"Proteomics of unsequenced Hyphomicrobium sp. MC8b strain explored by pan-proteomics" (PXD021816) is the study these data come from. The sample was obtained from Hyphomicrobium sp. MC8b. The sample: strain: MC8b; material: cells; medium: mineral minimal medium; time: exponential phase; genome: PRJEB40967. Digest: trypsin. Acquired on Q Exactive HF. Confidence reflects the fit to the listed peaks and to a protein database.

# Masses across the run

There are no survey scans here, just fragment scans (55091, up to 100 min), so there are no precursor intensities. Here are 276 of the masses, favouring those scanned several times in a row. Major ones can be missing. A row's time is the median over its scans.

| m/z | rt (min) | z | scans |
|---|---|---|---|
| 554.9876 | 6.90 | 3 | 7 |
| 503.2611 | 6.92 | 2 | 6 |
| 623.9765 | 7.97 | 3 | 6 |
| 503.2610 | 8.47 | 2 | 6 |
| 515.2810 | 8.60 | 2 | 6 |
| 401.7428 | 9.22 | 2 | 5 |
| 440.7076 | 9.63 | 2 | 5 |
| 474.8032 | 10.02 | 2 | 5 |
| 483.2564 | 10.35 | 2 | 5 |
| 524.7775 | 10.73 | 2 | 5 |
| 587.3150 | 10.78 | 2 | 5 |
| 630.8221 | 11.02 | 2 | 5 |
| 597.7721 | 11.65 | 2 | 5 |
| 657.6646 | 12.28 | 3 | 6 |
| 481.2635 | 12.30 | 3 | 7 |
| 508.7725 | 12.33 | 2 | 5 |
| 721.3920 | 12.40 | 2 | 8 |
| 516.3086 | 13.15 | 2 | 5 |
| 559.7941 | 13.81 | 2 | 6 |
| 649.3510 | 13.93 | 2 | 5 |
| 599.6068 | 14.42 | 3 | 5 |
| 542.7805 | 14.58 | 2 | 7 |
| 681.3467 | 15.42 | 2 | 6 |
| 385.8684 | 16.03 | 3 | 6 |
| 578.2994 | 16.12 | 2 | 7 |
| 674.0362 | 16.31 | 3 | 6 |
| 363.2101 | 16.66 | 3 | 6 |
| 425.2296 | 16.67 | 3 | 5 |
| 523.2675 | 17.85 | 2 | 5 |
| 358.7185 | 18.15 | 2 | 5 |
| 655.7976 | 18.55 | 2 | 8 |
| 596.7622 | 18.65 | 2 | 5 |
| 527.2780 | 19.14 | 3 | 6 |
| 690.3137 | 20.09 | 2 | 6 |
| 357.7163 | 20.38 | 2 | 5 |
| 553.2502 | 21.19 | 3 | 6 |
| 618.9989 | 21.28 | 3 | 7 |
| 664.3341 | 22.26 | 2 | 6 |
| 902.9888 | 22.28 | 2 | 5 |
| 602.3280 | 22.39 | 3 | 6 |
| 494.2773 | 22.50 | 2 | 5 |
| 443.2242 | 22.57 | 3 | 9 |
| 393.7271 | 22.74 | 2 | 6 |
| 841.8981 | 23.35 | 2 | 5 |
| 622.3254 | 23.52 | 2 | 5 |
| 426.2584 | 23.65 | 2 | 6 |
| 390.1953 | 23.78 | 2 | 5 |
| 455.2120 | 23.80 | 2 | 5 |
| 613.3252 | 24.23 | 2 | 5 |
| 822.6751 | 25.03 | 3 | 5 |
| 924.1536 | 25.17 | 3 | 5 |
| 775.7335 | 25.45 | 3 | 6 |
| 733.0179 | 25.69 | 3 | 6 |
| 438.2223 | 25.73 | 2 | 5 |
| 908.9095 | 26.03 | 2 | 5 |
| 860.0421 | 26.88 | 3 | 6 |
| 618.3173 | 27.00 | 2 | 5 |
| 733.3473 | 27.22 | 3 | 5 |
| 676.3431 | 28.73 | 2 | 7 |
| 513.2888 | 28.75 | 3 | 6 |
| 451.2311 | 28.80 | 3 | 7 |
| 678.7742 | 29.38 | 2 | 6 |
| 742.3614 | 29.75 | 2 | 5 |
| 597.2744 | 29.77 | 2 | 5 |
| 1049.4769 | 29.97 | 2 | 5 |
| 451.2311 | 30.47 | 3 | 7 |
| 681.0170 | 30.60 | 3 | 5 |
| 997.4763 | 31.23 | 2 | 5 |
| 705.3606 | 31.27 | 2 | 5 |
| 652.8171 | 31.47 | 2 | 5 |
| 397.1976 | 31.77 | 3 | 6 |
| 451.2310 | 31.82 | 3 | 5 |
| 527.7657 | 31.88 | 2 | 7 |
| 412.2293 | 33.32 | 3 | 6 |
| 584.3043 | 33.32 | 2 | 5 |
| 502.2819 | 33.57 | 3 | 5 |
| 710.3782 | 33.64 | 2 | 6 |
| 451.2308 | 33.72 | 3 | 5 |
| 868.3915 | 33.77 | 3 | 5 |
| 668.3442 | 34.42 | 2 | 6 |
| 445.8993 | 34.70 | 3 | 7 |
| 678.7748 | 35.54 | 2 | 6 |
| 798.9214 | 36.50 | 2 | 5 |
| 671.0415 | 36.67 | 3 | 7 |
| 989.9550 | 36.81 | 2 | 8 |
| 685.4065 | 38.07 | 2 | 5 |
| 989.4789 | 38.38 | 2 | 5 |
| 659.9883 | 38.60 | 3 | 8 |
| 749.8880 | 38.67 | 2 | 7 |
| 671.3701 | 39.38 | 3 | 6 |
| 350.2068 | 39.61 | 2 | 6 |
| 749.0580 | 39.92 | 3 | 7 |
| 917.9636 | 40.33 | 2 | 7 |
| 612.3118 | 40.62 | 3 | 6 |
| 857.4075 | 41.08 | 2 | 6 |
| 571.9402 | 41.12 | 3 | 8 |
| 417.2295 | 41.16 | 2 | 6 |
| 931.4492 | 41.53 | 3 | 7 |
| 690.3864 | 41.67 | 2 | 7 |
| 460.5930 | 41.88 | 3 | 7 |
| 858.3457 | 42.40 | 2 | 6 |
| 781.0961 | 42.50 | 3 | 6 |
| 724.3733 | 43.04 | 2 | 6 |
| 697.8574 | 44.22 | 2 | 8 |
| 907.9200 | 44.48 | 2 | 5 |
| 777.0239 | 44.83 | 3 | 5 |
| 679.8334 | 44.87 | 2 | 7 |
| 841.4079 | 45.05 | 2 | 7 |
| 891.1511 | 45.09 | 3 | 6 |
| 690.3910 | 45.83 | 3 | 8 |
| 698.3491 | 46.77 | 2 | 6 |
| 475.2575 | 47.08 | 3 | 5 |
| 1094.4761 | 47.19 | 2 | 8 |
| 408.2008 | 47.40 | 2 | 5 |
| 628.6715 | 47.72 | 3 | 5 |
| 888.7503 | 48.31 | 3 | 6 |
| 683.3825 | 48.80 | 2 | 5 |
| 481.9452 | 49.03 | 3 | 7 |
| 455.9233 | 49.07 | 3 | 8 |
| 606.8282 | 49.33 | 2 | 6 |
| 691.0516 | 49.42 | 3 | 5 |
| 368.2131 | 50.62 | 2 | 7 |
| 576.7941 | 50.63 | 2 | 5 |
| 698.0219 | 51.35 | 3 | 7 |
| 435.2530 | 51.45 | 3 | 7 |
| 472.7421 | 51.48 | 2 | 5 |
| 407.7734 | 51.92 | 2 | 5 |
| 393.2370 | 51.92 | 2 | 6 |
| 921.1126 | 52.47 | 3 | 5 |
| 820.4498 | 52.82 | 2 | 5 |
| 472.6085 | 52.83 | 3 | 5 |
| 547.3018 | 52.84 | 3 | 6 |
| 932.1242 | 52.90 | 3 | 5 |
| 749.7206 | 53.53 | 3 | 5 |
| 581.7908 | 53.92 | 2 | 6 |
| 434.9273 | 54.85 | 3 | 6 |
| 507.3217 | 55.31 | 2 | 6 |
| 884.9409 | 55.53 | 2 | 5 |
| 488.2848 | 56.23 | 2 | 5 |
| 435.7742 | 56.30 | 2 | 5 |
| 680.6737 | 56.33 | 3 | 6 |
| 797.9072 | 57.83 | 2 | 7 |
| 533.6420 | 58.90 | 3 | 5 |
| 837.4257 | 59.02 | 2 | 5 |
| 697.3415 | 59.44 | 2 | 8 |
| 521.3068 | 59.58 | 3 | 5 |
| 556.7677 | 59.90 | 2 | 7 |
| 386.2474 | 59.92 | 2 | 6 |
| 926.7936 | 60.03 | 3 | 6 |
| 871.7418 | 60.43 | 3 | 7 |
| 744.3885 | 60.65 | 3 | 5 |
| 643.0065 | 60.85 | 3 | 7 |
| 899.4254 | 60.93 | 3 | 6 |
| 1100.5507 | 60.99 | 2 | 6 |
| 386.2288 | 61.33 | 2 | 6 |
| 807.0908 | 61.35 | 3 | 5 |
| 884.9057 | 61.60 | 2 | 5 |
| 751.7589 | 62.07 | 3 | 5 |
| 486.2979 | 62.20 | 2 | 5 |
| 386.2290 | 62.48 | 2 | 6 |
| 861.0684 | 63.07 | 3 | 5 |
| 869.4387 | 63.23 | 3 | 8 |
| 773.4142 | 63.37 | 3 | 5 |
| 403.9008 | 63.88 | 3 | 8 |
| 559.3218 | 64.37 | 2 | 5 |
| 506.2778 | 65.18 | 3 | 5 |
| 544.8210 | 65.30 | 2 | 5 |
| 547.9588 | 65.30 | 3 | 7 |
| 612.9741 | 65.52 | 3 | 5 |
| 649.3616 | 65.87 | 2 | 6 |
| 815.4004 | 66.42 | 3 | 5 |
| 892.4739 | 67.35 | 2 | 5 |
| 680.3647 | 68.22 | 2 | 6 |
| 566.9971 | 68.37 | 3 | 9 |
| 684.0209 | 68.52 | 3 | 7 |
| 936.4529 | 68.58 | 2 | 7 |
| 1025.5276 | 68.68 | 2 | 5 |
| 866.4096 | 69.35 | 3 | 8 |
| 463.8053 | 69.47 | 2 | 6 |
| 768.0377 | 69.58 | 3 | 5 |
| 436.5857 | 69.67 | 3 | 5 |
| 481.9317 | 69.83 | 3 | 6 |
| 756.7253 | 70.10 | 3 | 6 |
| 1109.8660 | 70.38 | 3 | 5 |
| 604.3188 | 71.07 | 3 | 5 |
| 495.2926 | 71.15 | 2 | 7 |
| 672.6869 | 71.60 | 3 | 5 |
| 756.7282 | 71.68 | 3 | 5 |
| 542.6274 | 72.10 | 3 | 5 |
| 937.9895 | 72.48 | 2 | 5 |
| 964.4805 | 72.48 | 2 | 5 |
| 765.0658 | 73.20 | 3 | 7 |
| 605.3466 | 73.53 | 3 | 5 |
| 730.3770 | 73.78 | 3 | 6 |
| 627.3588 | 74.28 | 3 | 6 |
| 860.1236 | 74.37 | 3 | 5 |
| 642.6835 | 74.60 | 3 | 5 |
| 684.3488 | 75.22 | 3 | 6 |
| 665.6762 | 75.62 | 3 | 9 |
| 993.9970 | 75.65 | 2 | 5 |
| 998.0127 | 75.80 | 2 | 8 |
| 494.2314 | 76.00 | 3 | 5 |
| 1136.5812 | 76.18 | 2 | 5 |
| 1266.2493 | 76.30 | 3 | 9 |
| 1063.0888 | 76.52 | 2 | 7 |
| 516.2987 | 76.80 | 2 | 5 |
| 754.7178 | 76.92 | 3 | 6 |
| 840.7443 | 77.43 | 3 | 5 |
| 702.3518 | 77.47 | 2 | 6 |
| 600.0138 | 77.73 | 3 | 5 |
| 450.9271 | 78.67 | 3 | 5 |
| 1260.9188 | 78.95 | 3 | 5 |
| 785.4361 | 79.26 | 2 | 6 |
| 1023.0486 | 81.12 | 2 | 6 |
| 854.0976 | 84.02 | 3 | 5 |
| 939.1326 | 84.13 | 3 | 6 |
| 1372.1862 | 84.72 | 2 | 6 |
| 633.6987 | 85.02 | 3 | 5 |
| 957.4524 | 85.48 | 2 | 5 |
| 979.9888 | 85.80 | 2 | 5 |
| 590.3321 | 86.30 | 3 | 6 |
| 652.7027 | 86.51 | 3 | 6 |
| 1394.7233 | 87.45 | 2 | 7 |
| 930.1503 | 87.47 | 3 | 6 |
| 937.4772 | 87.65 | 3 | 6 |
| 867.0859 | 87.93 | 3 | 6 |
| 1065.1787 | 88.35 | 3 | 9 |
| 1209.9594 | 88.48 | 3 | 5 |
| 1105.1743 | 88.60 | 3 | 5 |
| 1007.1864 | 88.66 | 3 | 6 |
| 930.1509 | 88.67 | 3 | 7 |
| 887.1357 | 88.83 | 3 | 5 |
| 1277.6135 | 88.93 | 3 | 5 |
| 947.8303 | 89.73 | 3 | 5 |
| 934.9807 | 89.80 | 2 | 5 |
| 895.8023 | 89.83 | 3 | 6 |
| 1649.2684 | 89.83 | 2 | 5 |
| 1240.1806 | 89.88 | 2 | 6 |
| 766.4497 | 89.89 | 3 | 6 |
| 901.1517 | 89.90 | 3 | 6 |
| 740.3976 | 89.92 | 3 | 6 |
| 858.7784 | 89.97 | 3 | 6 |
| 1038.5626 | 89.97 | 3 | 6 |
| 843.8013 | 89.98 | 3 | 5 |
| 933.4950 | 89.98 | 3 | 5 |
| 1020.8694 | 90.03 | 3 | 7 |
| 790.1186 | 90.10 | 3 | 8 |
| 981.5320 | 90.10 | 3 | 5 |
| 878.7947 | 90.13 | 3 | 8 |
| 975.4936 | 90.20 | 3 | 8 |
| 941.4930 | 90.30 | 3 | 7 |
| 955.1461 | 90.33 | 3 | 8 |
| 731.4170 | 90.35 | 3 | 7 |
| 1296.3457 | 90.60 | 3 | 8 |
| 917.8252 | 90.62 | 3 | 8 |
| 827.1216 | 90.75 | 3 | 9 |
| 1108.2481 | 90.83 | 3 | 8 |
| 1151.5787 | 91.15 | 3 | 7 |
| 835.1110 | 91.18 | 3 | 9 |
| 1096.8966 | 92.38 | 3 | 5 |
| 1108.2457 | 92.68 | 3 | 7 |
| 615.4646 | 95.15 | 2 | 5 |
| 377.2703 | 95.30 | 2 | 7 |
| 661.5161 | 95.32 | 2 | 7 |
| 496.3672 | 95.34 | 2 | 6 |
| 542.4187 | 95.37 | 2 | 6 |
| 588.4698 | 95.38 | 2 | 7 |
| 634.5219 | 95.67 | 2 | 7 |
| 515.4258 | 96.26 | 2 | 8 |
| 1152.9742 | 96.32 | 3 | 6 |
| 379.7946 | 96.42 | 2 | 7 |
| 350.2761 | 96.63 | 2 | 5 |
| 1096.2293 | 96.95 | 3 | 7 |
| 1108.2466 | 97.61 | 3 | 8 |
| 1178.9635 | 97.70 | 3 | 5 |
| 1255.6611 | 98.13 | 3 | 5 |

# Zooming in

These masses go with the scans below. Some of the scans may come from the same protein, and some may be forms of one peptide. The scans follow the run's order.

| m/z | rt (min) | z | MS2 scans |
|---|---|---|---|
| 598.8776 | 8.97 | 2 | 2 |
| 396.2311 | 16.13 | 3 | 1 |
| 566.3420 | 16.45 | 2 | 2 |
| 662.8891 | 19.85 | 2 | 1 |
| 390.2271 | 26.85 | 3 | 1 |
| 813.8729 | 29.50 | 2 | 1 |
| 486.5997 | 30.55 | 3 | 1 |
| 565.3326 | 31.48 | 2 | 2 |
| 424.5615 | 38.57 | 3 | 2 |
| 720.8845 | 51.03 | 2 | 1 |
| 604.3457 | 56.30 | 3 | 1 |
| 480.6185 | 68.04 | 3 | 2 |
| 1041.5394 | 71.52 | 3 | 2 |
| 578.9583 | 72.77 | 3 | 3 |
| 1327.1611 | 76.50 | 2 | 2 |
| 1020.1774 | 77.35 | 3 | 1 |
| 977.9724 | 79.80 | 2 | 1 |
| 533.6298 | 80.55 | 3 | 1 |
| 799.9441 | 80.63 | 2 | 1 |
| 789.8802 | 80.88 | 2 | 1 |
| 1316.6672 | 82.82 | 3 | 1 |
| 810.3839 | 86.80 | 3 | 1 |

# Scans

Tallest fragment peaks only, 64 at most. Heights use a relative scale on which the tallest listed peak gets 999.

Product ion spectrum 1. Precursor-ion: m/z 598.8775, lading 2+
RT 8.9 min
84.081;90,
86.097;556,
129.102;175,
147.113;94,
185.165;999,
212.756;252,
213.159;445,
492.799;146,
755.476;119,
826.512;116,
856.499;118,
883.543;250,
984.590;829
Top candidate: VITGANKRPLK
Match confidence: very high
Also possible: none close
Fragment matches:
- a_2+, 185.165
- y_9+, 984.590
- imm(L/I), 86.097
- b_2+, 213.159
- y_8+, 883.543
- y_1-H2O+, 129.102
- y_9++, 492.799
- y_6+, 755.476
- y_7+, 826.512
- y_1+, 147.113
- imm(K-NH3), 84.081

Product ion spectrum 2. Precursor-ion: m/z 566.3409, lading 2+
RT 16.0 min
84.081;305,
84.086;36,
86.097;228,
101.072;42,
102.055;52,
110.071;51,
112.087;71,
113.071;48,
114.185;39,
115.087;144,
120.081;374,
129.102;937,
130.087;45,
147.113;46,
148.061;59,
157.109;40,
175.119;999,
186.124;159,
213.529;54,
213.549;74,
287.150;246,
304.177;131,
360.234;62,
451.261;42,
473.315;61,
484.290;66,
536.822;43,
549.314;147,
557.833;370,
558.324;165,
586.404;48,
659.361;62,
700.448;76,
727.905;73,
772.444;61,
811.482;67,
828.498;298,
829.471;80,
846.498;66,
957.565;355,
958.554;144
Top candidate: FRQNLLGKR
Match confidence: very high
Also possible: none close
Fragment matches:
- y_1+, 175.119
- imm(F), 120.081
- precursor-NH3++, 557.833
- b_8+, 957.565
- imm(K-NH3), 84.081
- y_7+, 828.498
- b_2-NH3+, 287.150
- imm(L/I), 86.097
- GK internal, 186.124
- b_2+, 304.177
- b_7+, 829.471
- y_6+, 700.448
- imm(R-NH3), 112.087
- y_7-NH3+, 811.482
- y_8-NH3++, 484.290
- b_5+, 659.361
- y_3+, 360.234
- b_6+, 772.444
- y_4+, 473.315
- y_5+, 586.404
- imm(Q), 101.072
- y_1-H2O+, 157.109

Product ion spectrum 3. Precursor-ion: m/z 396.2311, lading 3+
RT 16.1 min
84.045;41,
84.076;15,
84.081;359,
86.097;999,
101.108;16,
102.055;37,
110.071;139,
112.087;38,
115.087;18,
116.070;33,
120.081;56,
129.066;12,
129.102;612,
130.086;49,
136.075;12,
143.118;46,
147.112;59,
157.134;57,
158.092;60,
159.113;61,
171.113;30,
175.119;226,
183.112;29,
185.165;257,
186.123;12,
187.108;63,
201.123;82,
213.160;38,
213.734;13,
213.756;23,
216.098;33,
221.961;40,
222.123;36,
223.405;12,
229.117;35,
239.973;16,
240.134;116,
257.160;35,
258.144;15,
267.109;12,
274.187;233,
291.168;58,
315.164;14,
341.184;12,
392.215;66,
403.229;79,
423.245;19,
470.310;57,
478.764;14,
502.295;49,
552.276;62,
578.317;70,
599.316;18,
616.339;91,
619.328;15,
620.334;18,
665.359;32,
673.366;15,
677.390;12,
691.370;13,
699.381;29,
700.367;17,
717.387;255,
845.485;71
Top candidate: IVEKTNVEVR
Match confidence: very high
Also possible: none close
Fragment matches:
- imm(L/I), 86.097
- imm(K-NH3), 84.081
- a_2+, 185.165
- y_6+, 717.387
- y_2+, 274.187
- y_1+, 175.119
- EK-H2O internal, 240.134
- y_5+, 616.339
- VE-CO internal, 201.123
- y_3+, 403.229
- y_7+, 845.485
- y_1-NH3+, 158.092
- y_4+, 502.295
- imm(E-H2O), 84.045
- b_2+, 213.160
- imm(R-NH3), 112.087
- imm(E), 102.055
- y_2-NH3+, 257.160
- VE internal, 229.117
- TN internal, 216.098
- y_6-H2O+, 699.381
- y_7++, 423.245
- y_5-NH3+, 599.316
- y_6-NH3+, 700.367
- imm(K), 101.108
- EK internal, 258.144
- y_8-H2O++, 478.764
- TNV internal, 315.164

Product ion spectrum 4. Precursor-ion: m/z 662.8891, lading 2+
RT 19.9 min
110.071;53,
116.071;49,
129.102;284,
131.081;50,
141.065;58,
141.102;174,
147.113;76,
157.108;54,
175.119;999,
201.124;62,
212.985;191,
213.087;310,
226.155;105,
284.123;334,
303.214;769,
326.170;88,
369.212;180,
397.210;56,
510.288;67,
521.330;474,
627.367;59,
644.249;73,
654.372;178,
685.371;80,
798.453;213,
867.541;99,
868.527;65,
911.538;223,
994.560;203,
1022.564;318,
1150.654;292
Top candidate: APDIIIRNEKR
Match confidence: very high
Also possible: none close
Fragment matches:
- y_1+, 175.119
- y_2+, 303.214
- y_8++, 521.330
- b_3+, 284.123
- b_9+, 1022.564
- PD internal, 213.087
- b_10+, 1150.654
- y_7-NH3+, 911.538
- y_6-NH3+, 798.453
- a_9+, 994.560
- a_4+, 369.212
- precursor-NH3++, 654.372
- a_2+, 141.102
- PDI internal, 326.170
- y_5-NH3+, 685.371
- b_5+, 510.288
- y_10++, 627.367
- b_4+, 397.210
- y_1-H2O+, 157.108

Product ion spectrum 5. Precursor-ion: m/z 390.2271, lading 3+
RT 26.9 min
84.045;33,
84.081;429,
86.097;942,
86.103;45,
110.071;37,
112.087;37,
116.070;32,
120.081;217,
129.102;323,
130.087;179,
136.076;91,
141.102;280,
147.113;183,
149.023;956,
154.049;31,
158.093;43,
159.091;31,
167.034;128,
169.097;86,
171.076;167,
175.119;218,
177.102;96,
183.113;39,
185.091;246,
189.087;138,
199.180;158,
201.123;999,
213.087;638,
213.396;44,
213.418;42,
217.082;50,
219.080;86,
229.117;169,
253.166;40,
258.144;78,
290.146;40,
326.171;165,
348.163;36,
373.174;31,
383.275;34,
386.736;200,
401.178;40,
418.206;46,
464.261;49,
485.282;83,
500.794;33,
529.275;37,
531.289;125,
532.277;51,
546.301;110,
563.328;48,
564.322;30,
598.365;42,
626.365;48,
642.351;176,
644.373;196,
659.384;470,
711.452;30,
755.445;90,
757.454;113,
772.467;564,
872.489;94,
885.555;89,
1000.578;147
Top candidate: APDIIIRNEK
Match confidence: very high
Also possible: none close
Fragment matches:
- imm(L/I), 86.097
- y_6+, 772.467
- y_5+, 659.384
- imm(K-NH3), 84.081
- y_1-H2O+, 129.102
- a_2+, 141.102
- y_6++, 386.736
- y_1+, 147.113
- y_1-NH3+, 130.087
- y_5-NH3+, 642.351
- PDI internal, 326.171
- y_8+, 1000.578
- y_4+, 546.301
- y_6-NH3+, 755.445
- y_7+, 885.555
- b_2+, 169.097
- y_2-H2O+, 258.144
- imm(R-NH3), 112.087
- y_4-NH3+, 529.275
- IIR internal, 383.275
- imm(E-H2O), 84.045
- y_8++, 500.794
- y_3-NH3+, 373.174

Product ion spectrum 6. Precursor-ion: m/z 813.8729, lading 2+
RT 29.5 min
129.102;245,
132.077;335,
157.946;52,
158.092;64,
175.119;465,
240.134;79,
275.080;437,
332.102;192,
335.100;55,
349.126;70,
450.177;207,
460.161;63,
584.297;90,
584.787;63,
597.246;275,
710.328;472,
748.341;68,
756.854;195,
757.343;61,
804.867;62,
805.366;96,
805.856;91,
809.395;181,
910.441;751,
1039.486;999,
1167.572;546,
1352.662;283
Top candidate: NC(+57.02)GQKETVIFC(+57.02)DR
Match confidence: very high
Also possible: none close
Fragment matches:
- y_8+, 1039.486
- y_7+, 910.441
- y_9+, 1167.572
- y_5+, 710.328
- y_1+, 175.119
- b_2+, 275.080
- y_11+, 1352.662
- y_4+, 597.246
- y_3+, 450.177
- y_12++, 756.854
- b_3+, 332.102
- y_6+, 809.395
- precursor-NH3++, 805.366
- y_9++, 584.297
- y_12-NH3++, 748.341
- y_1-NH3+, 158.092
- b_4+, 460.161
- precursor-H2O++, 804.867

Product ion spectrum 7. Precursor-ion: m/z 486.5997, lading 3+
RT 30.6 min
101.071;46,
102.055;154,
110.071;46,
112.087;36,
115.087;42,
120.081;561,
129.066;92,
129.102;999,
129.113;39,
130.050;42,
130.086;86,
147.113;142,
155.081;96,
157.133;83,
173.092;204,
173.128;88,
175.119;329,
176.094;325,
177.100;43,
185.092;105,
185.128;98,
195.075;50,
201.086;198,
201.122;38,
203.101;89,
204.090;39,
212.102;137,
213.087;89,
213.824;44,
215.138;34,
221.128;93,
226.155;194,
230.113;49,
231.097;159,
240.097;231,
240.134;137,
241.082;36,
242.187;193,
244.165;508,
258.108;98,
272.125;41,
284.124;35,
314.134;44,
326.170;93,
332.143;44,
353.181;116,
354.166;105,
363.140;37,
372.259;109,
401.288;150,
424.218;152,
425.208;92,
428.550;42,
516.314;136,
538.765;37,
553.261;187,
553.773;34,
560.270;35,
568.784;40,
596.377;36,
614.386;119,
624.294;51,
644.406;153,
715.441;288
Top candidate: QEIAEATTELKPK
Match confidence: very high
Also possible: none close
Fragment matches:
- y_1-H2O+, 129.102
- y_2+, 244.165
- y_6+, 715.441
- b_2-H2O+, 240.097
- y_2-H2O+, 226.155
- b_5-H2O+, 553.261
- imm(E), 102.055
- b_4-H2O+, 424.218
- y_1+, 147.113
- y_5+, 614.386
- b_3-H2O+, 353.181
- y_3+, 372.259
- b_3-NH3+, 354.166
- b_2+, 258.108
- y_1-NH3+, 130.086
- b_6-H2O+, 624.294
- a_2+, 230.113
- a_1+, 101.071
- TTE internal, 332.143
- TTE-H2O internal, 314.134
- AEA internal, 272.125
- y_5-H2O+, 596.377
- b_2-NH3+, 241.082

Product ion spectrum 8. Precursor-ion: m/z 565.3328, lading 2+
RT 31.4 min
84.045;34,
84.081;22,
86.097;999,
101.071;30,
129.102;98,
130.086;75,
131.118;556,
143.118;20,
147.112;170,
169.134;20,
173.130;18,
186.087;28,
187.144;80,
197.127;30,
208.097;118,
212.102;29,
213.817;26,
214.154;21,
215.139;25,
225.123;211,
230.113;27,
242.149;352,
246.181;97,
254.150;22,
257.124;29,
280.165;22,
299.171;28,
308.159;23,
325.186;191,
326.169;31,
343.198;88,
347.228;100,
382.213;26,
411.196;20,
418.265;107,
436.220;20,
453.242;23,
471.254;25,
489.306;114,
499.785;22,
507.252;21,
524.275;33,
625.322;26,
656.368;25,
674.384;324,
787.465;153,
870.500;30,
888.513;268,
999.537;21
Top candidate: LQTLGQAATVK
Match confidence: very high
Also possible: none close
Fragment matches:
- imm(L/I), 86.097
- b_2+, 242.149
- y_7+, 674.384
- y_9+, 888.513
- b_2-NH3+, 225.123
- b_3-H2O+, 325.186
- y_1+, 147.112
- y_8+, 787.465
- y_5+, 489.306
- y_4+, 418.265
- y_3+, 347.228
- y_1-H2O+, 129.102
- y_2+, 246.181
- b_3+, 343.198
- TL-CO internal, 187.144
- y_1-NH3+, 130.086
- imm(Q-NH3), 84.045
- b_3-NH3+, 326.169
- y_9-H2O+, 870.500
- imm(Q), 101.071
- TL-H2O internal, 197.127
- QT-H2O internal, 212.102
- GQA internal, 257.124
- GQ internal, 186.087
- LGQ internal, 299.171
- QT internal, 230.113
- TL internal, 215.139
- y_7-H2O+, 656.368
- imm(K-NH3), 84.081
- y_10-H2O++, 499.785
- y_10-NH3+, 999.537
- a_2+, 214.154

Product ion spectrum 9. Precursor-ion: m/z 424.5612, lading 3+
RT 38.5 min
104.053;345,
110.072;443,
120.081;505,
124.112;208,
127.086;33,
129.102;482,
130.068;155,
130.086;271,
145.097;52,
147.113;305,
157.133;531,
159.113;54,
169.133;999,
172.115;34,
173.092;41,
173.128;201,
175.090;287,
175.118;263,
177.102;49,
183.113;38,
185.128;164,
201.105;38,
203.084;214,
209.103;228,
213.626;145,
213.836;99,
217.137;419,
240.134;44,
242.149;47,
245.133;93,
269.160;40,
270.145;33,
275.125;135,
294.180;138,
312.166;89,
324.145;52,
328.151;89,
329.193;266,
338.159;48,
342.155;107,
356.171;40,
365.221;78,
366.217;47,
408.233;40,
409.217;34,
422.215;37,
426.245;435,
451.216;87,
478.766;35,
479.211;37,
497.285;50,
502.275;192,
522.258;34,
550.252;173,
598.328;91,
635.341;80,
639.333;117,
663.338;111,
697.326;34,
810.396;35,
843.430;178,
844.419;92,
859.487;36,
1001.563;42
Top candidate: IMALGFHHAFK
Match confidence: very high
Also possible: none close
Fragment matches:
- imm(F), 120.081
- y_1-H2O+, 129.102
- imm(H), 110.072
- a_2+, 217.137
- imm(M), 104.053
- y_1+, 147.113
- y_1-NH3+, 130.086
- y_4+, 502.275
- y_7+, 843.430
- y_2+, 294.180
- y_5+, 639.333
- GFH internal, 342.155
- b_2+, 245.133
- y_3+, 365.221
- ALG internal, 242.149
- HAF internal, 356.171
- y_3++, 183.113
- y_7++, 422.215
- y_8++, 478.766

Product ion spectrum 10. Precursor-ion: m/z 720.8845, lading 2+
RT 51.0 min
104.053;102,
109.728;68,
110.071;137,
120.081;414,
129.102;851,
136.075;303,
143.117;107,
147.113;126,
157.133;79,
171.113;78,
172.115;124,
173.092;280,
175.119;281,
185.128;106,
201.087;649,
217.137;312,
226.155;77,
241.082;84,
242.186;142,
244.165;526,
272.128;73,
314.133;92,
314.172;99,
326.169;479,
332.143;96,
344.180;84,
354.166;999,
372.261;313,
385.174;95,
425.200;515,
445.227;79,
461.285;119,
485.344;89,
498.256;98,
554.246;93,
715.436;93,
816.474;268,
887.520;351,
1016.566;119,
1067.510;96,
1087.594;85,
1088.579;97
Against scan 7, this peptide measures about 17.02 Da lighter. Recurring here: scan 7's y_1+, y_2+, y_3+ and y_6+. Moved by the same mass: that scan's b_2+ to 241.082.
Top candidate: (-17.03)-QEIAEATTELKPK
Match confidence: very high
Also possible: none close
Fragment matches:
- b_3+, 354.166
- y_1-H2O+, 129.102
- AE internal, 201.087
- y_2+, 244.165
- b_4+, 425.200
- a_3+, 326.169
- y_8+, 887.520
- y_3+, 372.261
- AT internal, 173.092
- y_7+, 816.474
- LK internal, 242.186
- y_1+, 147.113
- y_9+, 1016.566
- IA internal, 185.128
- EIA internal, 314.172
- TTE internal, 332.143
- b_5+, 554.246
- y_6+, 715.436
- TTE-H2O internal, 314.133
- y_4+, 485.344
- y_10+, 1087.594
- TEL internal, 344.180
- b_2+, 241.082
- TTEL internal, 445.227
- IA-CO internal, 157.133
- y_2-H2O+, 226.155

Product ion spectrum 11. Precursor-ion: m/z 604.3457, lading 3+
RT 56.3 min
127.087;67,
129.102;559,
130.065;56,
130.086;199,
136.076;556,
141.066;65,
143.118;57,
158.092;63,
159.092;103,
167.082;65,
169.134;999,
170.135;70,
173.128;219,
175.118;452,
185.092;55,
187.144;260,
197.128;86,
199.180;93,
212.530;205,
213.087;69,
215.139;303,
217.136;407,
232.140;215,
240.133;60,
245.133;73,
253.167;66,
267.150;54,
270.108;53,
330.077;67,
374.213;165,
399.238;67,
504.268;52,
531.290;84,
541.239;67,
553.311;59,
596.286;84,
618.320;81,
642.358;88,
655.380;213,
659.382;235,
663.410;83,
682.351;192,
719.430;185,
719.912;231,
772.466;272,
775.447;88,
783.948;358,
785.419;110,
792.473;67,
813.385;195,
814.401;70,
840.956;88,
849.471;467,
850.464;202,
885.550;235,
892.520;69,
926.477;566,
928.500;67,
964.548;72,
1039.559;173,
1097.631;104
Compared with scan 5, this peptide measures about 642.36 Da heavier. The peaks in common include scan 5's y_5+, y_6+ and y_7+.
Top candidate: LMELRAPDIIIRNEK
Match confidence: very high
Also possible: none close
Fragment matches:
- b_8+, 926.477
- y_1-H2O+, 129.102
- y_14++, 849.471
- a_2+, 217.136
- y_13++, 783.948
- y_6+, 772.466
- y_5+, 659.382
- y_7+, 885.550
- y_1-NH3+, 130.086
- y_12++, 719.430
- b_9+, 1039.559
- y_9+, 1097.631
- y_14-NH3++, 840.956
- y_5-NH3+, 642.358
- b_2+, 245.133
- ELR internal, 399.238

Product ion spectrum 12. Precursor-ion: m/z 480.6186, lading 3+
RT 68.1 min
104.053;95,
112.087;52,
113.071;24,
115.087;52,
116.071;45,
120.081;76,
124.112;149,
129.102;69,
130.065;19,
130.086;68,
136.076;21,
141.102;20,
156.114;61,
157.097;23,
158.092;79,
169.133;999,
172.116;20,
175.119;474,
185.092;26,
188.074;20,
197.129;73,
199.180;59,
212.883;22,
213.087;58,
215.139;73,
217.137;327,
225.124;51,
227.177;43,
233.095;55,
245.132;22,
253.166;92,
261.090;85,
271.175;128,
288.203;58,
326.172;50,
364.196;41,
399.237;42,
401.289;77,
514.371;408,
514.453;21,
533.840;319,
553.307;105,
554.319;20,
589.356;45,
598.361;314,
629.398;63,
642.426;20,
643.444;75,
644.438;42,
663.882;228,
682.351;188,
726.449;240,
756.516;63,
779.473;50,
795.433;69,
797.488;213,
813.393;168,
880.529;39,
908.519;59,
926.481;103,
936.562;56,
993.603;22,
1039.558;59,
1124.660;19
Relative to scan 11, this peptide measures about 371.18 Da lighter. Recurring here: scan 11's b_2+, b_8+ and b_9+. Moved by the same mass, divided by the ion's charge: scan 11's y_5+ to 288.203 (y_2+ here), y_6+ to 401.289 (y_3+ here), y_7+ to 514.371 (y_4+ here), y_9+ to 726.449 (y_6+ here), y_12++ to 533.840 (y_9++ here).
Top candidate: LMELRAPDIIIR
Match confidence: very high
Also possible: none close
Fragment matches:
- y_1+, 175.119
- y_4+, 514.371
- a_2+, 217.137
- y_9++, 533.840
- y_10++, 598.361
- y_6+, 726.449
- y_11++, 663.882
- y_7+, 797.488
- y_2-NH3+, 271.175
- b_8+, 926.481
- imm(M), 104.053
- ME internal, 261.090
- y_1-NH3+, 158.092
- y_3+, 401.289
- y_5+, 629.398
- b_9+, 1039.558
- II-CO internal, 199.180
- y_2+, 288.203
- PD internal, 213.087
- y_8-NH3+, 936.562
- ME-CO internal, 233.095
- imm(R-NH3), 112.087
- PDI internal, 326.172
- y_7-H2O+, 779.473
- y_10-H2O++, 589.356
- II internal, 227.177
- ELR internal, 399.237
- PD-CO internal, 185.092
- b_2+, 245.132

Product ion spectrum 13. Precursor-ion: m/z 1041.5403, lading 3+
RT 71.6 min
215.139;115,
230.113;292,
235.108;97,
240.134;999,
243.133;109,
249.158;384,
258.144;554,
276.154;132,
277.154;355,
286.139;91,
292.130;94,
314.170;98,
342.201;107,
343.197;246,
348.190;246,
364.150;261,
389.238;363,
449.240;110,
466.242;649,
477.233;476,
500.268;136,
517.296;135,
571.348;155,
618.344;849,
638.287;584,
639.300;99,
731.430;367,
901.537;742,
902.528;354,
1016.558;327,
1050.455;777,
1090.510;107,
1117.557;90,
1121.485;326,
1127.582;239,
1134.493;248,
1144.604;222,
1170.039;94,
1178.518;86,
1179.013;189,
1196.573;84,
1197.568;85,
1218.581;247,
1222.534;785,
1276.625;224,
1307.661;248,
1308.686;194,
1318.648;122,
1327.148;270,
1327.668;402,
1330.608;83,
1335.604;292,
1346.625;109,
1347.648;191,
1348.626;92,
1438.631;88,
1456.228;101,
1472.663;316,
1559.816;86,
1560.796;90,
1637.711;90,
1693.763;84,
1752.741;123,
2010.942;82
Top candidate: IVEKTNVEVRDFEQQYQDGLITQLEK
Match confidence: very high
Also possible: none close
Fragment matches:
- y_5+, 618.344
- y_8+, 901.537
- y_2-H2O+, 258.144
- y_6+, 731.430
- y_3+, 389.238
- y_9+, 1016.558
- y_22++, 1327.148
- y_11+, 1307.661
- b_6++, 343.197
- y_10-NH3+, 1127.582
- y_21++, 1276.625
- y_10+, 1144.604
- b_5+, 571.348
- y_4-NH3+, 500.268
- y_4+, 517.296
- y_2+, 276.154
- y_22-NH3++, 1318.648
- b_3+, 342.201
- DGL internal, 286.139
- b_13+, 1559.816
- b_20++, 1196.573

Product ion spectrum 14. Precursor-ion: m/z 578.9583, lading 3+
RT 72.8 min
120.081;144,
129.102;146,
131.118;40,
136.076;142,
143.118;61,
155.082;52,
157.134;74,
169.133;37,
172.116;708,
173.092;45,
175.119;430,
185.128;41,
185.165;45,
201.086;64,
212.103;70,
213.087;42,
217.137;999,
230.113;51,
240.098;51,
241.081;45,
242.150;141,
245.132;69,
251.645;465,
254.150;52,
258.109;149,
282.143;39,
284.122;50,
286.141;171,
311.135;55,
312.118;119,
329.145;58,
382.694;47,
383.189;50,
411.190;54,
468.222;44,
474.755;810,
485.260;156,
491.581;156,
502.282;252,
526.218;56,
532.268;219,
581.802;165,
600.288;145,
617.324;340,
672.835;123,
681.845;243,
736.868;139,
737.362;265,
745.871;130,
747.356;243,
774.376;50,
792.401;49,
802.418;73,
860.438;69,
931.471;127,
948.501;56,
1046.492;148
Top candidate: MLQEAVDALFDNGRR
Match confidence: very high
Also possible: none close
Fragment matches:
- a_2+, 217.137
- y_8++, 474.755
- y_4++, 251.645
- y_1+, 175.119
- y_11++, 617.324
- y_13-NH3++, 737.362
- y_4+, 502.282
- y_6-NH3+, 747.356
- y_12++, 681.845
- y_9++, 532.268
- AVD internal, 286.141
- y_10++, 581.802
- y_4-NH3+, 485.260
- QE internal, 258.109
- y_5-NH3+, 600.288
- imm(F), 120.081
- LQ internal, 242.150
- y_13-H2O++, 736.868
- y_13++, 745.871
- y_8-NH3+, 931.471
- y_12-H2O++, 672.835
- AL-CO internal, 157.134
- y_14++, 802.418
- b_2+, 245.132
- y_7-NH3+, 860.438
- EA internal, 201.086
- QEA internal, 329.145
- y_8+, 948.501
- QEA-H2O internal, 311.135
- QE-H2O internal, 240.098
- QE-CO internal, 230.113
- y_6++, 382.694
- EA-CO internal, 173.092
- AL internal, 185.128

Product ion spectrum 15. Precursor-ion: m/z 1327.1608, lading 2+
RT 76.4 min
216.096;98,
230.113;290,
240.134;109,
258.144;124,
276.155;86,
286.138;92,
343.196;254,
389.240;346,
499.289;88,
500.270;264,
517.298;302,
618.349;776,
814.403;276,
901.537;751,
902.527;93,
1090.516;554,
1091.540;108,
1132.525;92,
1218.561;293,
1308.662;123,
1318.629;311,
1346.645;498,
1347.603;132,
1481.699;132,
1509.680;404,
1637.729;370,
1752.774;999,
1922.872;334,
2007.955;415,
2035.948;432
Against scan 13, this peptide measures about 469.29 Da lighter. The peaks in common include scan 13's y_2+, y_3+, y_4+, y_5+ and y_8+. Shifted by that mass: that scan's b_13+ to 1090.516 (b_9+ here).
Top candidate: TNVEVRDFEQQYQDGLITQLEK
Match confidence: very high
Also possible: none close
Fragment matches:
- b_14+, 1752.774
- y_5+, 618.349
- y_8+, 901.537
- b_9+, 1090.516
- b_11+, 1346.645
- b_17+, 2035.948
- b_12+, 1509.680
- b_13+, 1637.729
- y_3+, 389.240
- b_16+, 1922.872
- precursor-NH3++, 1318.629
- y_4+, 517.298
- b_10+, 1218.561
- TQ internal, 230.113
- b_7+, 814.403
- y_4-NH3+, 500.270
- ITQ internal, 343.196
- a_12+, 1481.699
- y_2-H2O+, 258.144
- b_2+, 216.096
- DGL internal, 286.138
- y_4-H2O+, 499.289
- y_2+, 276.155

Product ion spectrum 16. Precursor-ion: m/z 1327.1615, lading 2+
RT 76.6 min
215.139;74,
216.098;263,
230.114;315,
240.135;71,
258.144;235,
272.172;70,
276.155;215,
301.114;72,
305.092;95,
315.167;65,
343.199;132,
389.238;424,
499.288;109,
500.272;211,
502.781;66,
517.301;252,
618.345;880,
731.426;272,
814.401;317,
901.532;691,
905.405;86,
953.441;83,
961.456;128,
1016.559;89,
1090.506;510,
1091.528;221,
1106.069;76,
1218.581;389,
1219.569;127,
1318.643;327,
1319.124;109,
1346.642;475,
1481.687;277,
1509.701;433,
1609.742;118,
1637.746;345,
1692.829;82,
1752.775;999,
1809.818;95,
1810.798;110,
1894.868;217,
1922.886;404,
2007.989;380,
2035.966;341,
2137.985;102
The same precursor as scan 15 and at about the same time. Shared peaks include that scan's b_14+, b_16+, b_17+, y_2+, y_3+, y_4+, y_5+ and y_8+.
Top candidate: TNVEVRDFEQQYQDGLITQLEK
Match confidence: very high
Also possible: none close
Fragment matches:
- b_14+, 1752.775
- y_5+, 618.345
- y_8+, 901.532
- b_9+, 1090.506
- b_11+, 1346.642
- b_12+, 1509.701
- y_3+, 389.238
- b_16+, 1922.886
- b_10+, 1218.581
- b_13+, 1637.746
- b_17+, 2035.966
- precursor-NH3++, 1318.643
- b_7+, 814.401
- TQ internal, 230.114
- y_6+, 731.426
- b_2+, 216.098
- y_4+, 517.301
- y_2-H2O+, 258.144
- y_2+, 276.155
- y_4-NH3+, 500.272
- ITQ internal, 343.199
- b_8+, 961.456
- y_4-H2O+, 499.288
- b_15+, 1809.818
- y_9+, 1016.559
- b_15++, 905.405
- b_16-NH3++, 953.441
- y_14+, 1692.829
- IT internal, 215.139
- QDG internal, 301.114
- b_3+, 315.167

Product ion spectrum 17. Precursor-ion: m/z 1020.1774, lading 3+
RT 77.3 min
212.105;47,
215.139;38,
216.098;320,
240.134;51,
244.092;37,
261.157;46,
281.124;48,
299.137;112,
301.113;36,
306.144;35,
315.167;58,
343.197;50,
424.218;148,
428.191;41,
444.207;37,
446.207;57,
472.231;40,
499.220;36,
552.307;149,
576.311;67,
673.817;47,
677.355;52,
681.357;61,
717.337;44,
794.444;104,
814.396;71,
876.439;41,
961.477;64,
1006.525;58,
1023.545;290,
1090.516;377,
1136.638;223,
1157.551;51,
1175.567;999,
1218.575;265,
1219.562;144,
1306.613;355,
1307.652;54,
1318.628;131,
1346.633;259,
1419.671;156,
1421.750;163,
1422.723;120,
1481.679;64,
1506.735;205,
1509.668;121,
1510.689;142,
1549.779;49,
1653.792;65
Compared with scan 16, this peptide measures about 405.20 Da heavier. The peaks in common include that scan's b_2+, b_3+, b_7+, b_8+, b_9+, b_10+, b_11+ and b_12+. Moved by the same mass: that scan's y_2+ to 681.357 (y_5+ here), y_3+ to 794.444 (y_6+ here), y_5+ to 1023.545 (y_8+ here), y_6+ to 1136.638 (y_9+ here), y_9+ to 1421.750 (y_12+ here).
Top candidate: TNVEVRDFEQQYQDGLITQLEKYNK
Match confidence: very high
Also possible: none close
Fragment matches:
- b_9+, 1090.516
- b_2+, 216.098
- y_8+, 1023.545
- b_10+, 1218.575
- b_11+, 1346.633
- y_9+, 1136.638
- y_12+, 1421.750
- y_4+, 552.307
- y_3+, 424.218
- b_12+, 1509.668
- y_6+, 794.444
- b_7+, 814.396
- b_8+, 961.477
- y_5+, 681.357
- b_3+, 315.167
- y_8-NH3+, 1006.525
- ITQ internal, 343.197
- b_11++, 673.817
- y_2+, 261.157
- b_8-H2O++, 472.231
- IT internal, 215.139
- b_4+, 444.207
- QD internal, 244.092
- QDG internal, 301.113

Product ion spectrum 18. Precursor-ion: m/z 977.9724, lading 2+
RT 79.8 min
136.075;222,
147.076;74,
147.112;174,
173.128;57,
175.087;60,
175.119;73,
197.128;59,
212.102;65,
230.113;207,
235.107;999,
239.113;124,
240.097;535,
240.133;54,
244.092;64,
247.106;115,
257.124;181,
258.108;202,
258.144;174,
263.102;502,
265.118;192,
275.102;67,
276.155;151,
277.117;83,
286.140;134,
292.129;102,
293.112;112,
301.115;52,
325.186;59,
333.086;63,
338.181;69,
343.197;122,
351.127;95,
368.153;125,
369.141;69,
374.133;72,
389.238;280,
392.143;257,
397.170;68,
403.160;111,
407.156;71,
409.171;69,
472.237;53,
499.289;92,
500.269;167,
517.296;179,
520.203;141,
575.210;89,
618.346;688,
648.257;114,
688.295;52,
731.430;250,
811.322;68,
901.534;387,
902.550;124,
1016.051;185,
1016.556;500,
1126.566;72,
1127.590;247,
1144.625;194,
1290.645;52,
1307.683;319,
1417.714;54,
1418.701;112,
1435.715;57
Relative to scan 15, the neutral mass is about 698.38 Da lighter. Shared peaks include scan 15's y_2+, y_3+, y_4+, y_5+ and y_8+. Shifted by that mass: that scan's b_9+ to 392.143 (b_3+ here), b_11+ to 648.257 (b_5+ here), b_12+ to 811.322 (b_6+ here).
Top candidate: DFEQQYQDGLITQLEK
Match confidence: very high
Also possible: none close
Fragment matches:
- a_2+, 235.107
- y_5+, 618.346
- EQ-H2O internal, 240.097
- b_2+, 263.102
- y_9+, 1016.556
- y_8+, 901.534
- y_11+, 1307.683
- y_3+, 389.238
- b_3+, 392.143
- y_6+, 731.430
- y_10-NH3+, 1127.590
- imm(Y), 136.075
- TQ internal, 230.113
- EQ internal, 258.108
- y_10+, 1144.625
- QQ internal, 257.124
- y_4+, 517.296
- y_1+, 147.112
- y_2-H2O+, 258.144
- y_4-NH3+, 500.269
- y_2+, 276.155
- b_4+, 520.203
- DGL internal, 286.140
- ITQ internal, 343.197
- b_5+, 648.257
- y_12-NH3+, 1418.701
- QY internal, 292.129
- y_4-H2O+, 499.289
- FE internal, 277.117
- b_3-H2O+, 374.133
- YQD internal, 407.156
- b_6+, 811.322
- TQ-H2O internal, 212.102
- QD internal, 244.092
- ITQ-H2O internal, 325.186
- y_12-H2O+, 1417.714
- TQLE internal, 472.237
- y_11-NH3+, 1290.645
- QDG internal, 301.115

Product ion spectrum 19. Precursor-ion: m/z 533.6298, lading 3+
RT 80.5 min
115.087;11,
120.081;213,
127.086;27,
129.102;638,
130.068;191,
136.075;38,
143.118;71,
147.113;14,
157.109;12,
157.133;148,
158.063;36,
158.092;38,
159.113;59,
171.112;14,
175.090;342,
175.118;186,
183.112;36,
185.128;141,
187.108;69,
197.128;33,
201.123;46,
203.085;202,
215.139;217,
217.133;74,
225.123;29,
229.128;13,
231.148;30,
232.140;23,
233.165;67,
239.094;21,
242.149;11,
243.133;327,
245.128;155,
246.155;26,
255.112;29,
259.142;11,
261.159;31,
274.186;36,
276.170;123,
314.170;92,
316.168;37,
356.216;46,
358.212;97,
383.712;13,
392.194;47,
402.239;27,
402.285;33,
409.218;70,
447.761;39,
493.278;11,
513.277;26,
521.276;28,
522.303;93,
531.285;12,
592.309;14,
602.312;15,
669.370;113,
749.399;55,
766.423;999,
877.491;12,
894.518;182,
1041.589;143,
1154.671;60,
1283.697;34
Top candidate: MALELFKPFIYAR
Match confidence: very high
Also possible: none close
Fragment matches:
- y_6+, 766.423
- a_2+, 175.090
- LE internal, 243.133
- LE-CO internal, 215.139
- imm(F), 120.081
- b_2+, 203.085
- y_1+, 175.118
- y_7+, 894.518
- PF internal, 245.128
- AL-CO internal, 157.133
- y_8+, 1041.589
- AL internal, 185.128
- FK internal, 276.170
- y_5+, 669.370
- PFI internal, 358.212
- y_4+, 522.303
- ALE internal, 314.170
- PF-CO internal, 217.133
- y_3+, 409.218
- LF-CO internal, 233.165
- y_9+, 1154.671
- y_6-NH3+, 749.399
- y_3-NH3+, 392.194
- LEL internal, 356.216
- y_7++, 447.761
- y_1-NH3+, 158.092
- imm(Y), 136.075
- b_3+, 316.168
- y_10+, 1283.697
- LF internal, 261.159
- LE-H2O internal, 225.123
- PFIY internal, 521.276
- y_2+, 246.155
- PFIYA internal, 592.309
- y_2-NH3+, 229.128
- y_6++, 383.712
- y_1-H2O+, 157.109
- y_7-NH3+, 877.491

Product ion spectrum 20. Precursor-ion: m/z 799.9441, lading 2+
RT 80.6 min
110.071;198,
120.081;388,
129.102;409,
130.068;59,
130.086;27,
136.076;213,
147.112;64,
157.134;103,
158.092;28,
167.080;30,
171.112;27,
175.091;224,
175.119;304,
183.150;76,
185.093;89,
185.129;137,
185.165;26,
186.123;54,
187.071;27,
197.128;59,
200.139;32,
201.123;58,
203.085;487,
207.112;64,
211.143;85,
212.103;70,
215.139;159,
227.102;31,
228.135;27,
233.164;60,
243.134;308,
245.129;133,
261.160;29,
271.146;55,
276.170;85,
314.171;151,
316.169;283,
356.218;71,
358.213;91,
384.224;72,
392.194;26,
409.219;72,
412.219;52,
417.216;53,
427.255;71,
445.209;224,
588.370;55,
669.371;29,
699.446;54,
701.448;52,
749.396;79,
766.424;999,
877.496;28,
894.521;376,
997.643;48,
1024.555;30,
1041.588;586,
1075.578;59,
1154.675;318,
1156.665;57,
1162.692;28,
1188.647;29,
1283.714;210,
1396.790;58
The same neutral mass as scan 19, in a different charge state and at about the same time. Recurring here: that scan's y_1+, y_3+, y_5+, y_6+, y_7+, y_8+, y_9+ and y_10+.
Top candidate: MALELFKPFIYAR
Match confidence: very high
Also possible: none close
Fragment matches:
- y_6+, 766.424
- y_8+, 1041.588
- b_2+, 203.085
- imm(F), 120.081
- y_7+, 894.521
- y_9+, 1154.675
- LE internal, 243.134
- y_1+, 175.119
- b_3+, 316.169
- b_4+, 445.209
- a_2+, 175.091
- imm(Y), 136.076
- y_10+, 1283.714
- LE-CO internal, 215.139
- ALE internal, 314.171
- AL internal, 185.129
- PF internal, 245.129
- AL-CO internal, 157.134
- PFI internal, 358.213
- FK internal, 276.170
- y_6-NH3+, 749.396
- y_3+, 409.219
- ALEL internal, 427.255
- LEL internal, 356.218
- LF-CO internal, 233.164
- y_11+, 1396.790
- a_4+, 417.216
- y_8-NH3+, 1024.555
- y_5+, 669.371
- LF internal, 261.160
- y_7-NH3+, 877.496
- y_1-NH3+, 158.092
- y_3-NH3+, 392.194

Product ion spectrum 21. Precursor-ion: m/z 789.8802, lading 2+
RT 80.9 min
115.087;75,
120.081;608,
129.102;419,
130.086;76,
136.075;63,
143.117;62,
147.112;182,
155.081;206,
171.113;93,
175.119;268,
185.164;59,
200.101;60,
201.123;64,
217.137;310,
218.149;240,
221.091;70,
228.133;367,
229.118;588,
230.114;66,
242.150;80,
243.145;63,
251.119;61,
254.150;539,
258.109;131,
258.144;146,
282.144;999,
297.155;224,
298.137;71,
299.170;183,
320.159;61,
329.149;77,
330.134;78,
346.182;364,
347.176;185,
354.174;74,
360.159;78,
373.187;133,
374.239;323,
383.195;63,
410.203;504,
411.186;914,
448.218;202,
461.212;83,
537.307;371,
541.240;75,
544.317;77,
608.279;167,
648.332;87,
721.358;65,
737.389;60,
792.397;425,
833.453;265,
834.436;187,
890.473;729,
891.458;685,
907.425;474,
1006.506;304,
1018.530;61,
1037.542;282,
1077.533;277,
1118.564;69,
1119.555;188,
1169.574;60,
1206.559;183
Compared with scan 14, the neutral mass is about 156.11 Da lighter. Recurring here: scan 14's y_1+. Shifted by that mass: that scan's y_4+ to 346.182 (y_3+ here), y_8+ to 792.397 (y_7+ here).
Top candidate: MLQEAVDALFDNGR
Match confidence: very high
Also possible: none close
Fragment matches:
- imm(F), 120.081
- y_8+, 907.425
- y_7+, 792.397
- y_3+, 346.182
- a_2+, 217.137
- y_9+, 1006.506
- y_10+, 1077.533
- y_1+, 175.119
- y_11+, 1206.559
- y_5+, 608.279
- b_3+, 373.187
- y_4+, 461.212
- b_10+, 1118.564
- y_6+, 721.358

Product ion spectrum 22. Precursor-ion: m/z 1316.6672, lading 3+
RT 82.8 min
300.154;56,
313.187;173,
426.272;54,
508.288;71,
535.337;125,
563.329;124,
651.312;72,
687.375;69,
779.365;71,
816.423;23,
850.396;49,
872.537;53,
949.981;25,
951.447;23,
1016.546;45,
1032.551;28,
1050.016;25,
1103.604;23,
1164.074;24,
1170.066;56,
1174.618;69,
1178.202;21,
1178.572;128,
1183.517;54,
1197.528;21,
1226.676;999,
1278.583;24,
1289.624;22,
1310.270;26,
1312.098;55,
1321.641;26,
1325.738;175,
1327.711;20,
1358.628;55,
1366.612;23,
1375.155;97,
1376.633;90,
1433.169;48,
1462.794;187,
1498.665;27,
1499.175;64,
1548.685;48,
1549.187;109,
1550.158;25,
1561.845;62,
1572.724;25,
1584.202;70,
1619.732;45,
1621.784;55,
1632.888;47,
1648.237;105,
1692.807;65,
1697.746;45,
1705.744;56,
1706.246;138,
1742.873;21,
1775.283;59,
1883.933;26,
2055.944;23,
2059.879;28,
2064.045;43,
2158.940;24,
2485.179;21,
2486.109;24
Top candidate: AIQLHPLVC(+57.02)AAFNADFDGDQMAVHVPLSLEAQLEAR selected as M+1
Match confidence: very high
Also possible: none close
Fragment matches:
- y_11+, 1226.676
- y_13+, 1462.794
- y_12+, 1325.738
- b_3+, 313.187
- a_5+, 535.337
- b_5+, 563.329
- b_11+, 1174.618
- y_6+, 687.375
- y_31++, 1692.807
- y_14+, 1561.845
- b_15+, 1621.784
- b_4+, 426.272
- b_8+, 872.537
- y_15+, 1632.888
- y_9+, 1016.546
- y_19+, 2064.045
- b_9+, 1032.551
- b_17+, 1883.933
- b_19+, 2055.944
- b_10+, 1103.604
- y_7+, 816.423
- b_23+, 2485.179

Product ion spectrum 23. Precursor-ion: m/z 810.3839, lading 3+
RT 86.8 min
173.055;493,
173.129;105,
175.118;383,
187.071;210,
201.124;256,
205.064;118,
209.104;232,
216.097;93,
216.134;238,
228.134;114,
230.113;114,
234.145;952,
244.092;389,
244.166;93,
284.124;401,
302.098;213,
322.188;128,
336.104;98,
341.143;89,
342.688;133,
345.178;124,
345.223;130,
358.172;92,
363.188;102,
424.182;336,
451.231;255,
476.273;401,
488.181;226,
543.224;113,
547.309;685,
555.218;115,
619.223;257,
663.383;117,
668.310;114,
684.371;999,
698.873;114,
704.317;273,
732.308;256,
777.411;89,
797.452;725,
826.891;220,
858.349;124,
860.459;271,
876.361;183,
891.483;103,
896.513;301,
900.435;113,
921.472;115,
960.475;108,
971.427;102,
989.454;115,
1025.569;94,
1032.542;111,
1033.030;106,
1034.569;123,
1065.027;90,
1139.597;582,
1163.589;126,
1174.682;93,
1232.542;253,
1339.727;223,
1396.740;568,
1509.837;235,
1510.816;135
Top candidate: DGEPGEGM(+15.99)MLGSINEVLHALESK
Match confidence: low
Also possible: DGEPGEGMM(+15.99)LGSINEVLHALESK (low)
The fragments leave the site open.
Fragment matches for the first candidate:
- y_6+, 684.371
- y_2+, 234.145
- y_7+, 797.452
- y_5+, 547.309
- y_10+, 1139.597
- y_13+, 1396.740
- b_2+, 173.055
- y_4+, 476.273
- GEP internal, 284.124
- NE internal, 244.092
- y_8+, 896.513
- PGEGM(+15.99)M internal, 619.223
- SI internal, 201.124
- HALE internal, 451.231
- y_2-H2O+, 216.134
- y_14+, 1509.837
- HA internal, 209.104
- PGEGM(+15.99) internal, 488.181
- y_12+, 1339.727
- b_3+, 302.098
- GE internal, 187.071
- y_6++, 342.688
- LHA internal, 322.188
- y_3-H2O+, 345.178
- GM(+15.99) internal, 205.064
- y_13++, 698.873
- IN internal, 228.134
- SI-CO internal, 173.129
- y_3+, 363.188
- GM(+15.99)M internal, 336.104
- y_9+, 1025.569
- NE-CO internal, 216.097
- GEPG internal, 341.143

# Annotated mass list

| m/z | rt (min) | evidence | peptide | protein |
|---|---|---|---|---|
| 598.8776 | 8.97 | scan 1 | VITGANKRPLK | rpoC |
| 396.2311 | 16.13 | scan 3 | IVEKTNVEVR | rpoC |
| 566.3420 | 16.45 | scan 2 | FRQNLLGKR | rpoC |
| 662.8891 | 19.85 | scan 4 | APDIIIRNEKR | rpoC |
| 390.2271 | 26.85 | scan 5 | APDIIIRNEK | rpoC |
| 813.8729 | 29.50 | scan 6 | NC(+57.02)GQKETVIFC(+57.02)DR | rpoC |
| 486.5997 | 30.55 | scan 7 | QEIAEATTELKPK | rpoC |
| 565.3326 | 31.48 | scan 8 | LQTLGQAATVK | rpoC |
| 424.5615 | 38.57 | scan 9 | IMALGFHHAFK | rpoC |
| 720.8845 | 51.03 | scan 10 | (-17.03)-QEIAEATTELKPK | rpoC |
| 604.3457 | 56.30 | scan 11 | LMELRAPDIIIRNEK | rpoC |
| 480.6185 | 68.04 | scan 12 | LMELRAPDIIIR | rpoC |
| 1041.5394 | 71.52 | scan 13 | IVEKTNVEVRDFEQQYQDGLITQLEK | rpoC |
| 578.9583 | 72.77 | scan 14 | MLQEAVDALFDNGRR | rpoC |
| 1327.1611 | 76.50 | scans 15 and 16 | TNVEVRDFEQQYQDGLITQLEK | rpoC |
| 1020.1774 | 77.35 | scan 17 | TNVEVRDFEQQYQDGLITQLEKYNK | rpoC |
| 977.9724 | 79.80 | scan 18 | DFEQQYQDGLITQLEK | rpoC |
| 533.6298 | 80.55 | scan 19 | MALELFKPFIYAR | rpoC |
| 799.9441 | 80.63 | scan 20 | MALELFKPFIYAR | rpoC |
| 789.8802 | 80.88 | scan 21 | MLQEAVDALFDNGR | rpoC |
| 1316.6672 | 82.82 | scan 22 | AIQLHPLVC(+57.02)AAFNADFDGDQMAVHVPLSLEAQLEAR selected as M+1 | rpoC |
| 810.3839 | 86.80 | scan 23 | DGEPGEGM(+15.99)MLGSINEVLHALESK (site uncertain) | rpoC |

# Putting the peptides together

- Scans 1, 2, 3, 4, 5, 6, 7, 8, 9, 10, 11, 12, 13, 14, 15, 16, 17, 18, 19, 20, 21, 22 and 23: 20 peptides of DNA-directed RNA polymerase subunit beta' (rpoC, A0A1I7ND08, Hyphomicrobium facile). These scans cover residues 204-216, 283-313, 316-326, 339-347, 373-396, 447-482, 519-541, 610-633 and 652-680 of its 1406 residues.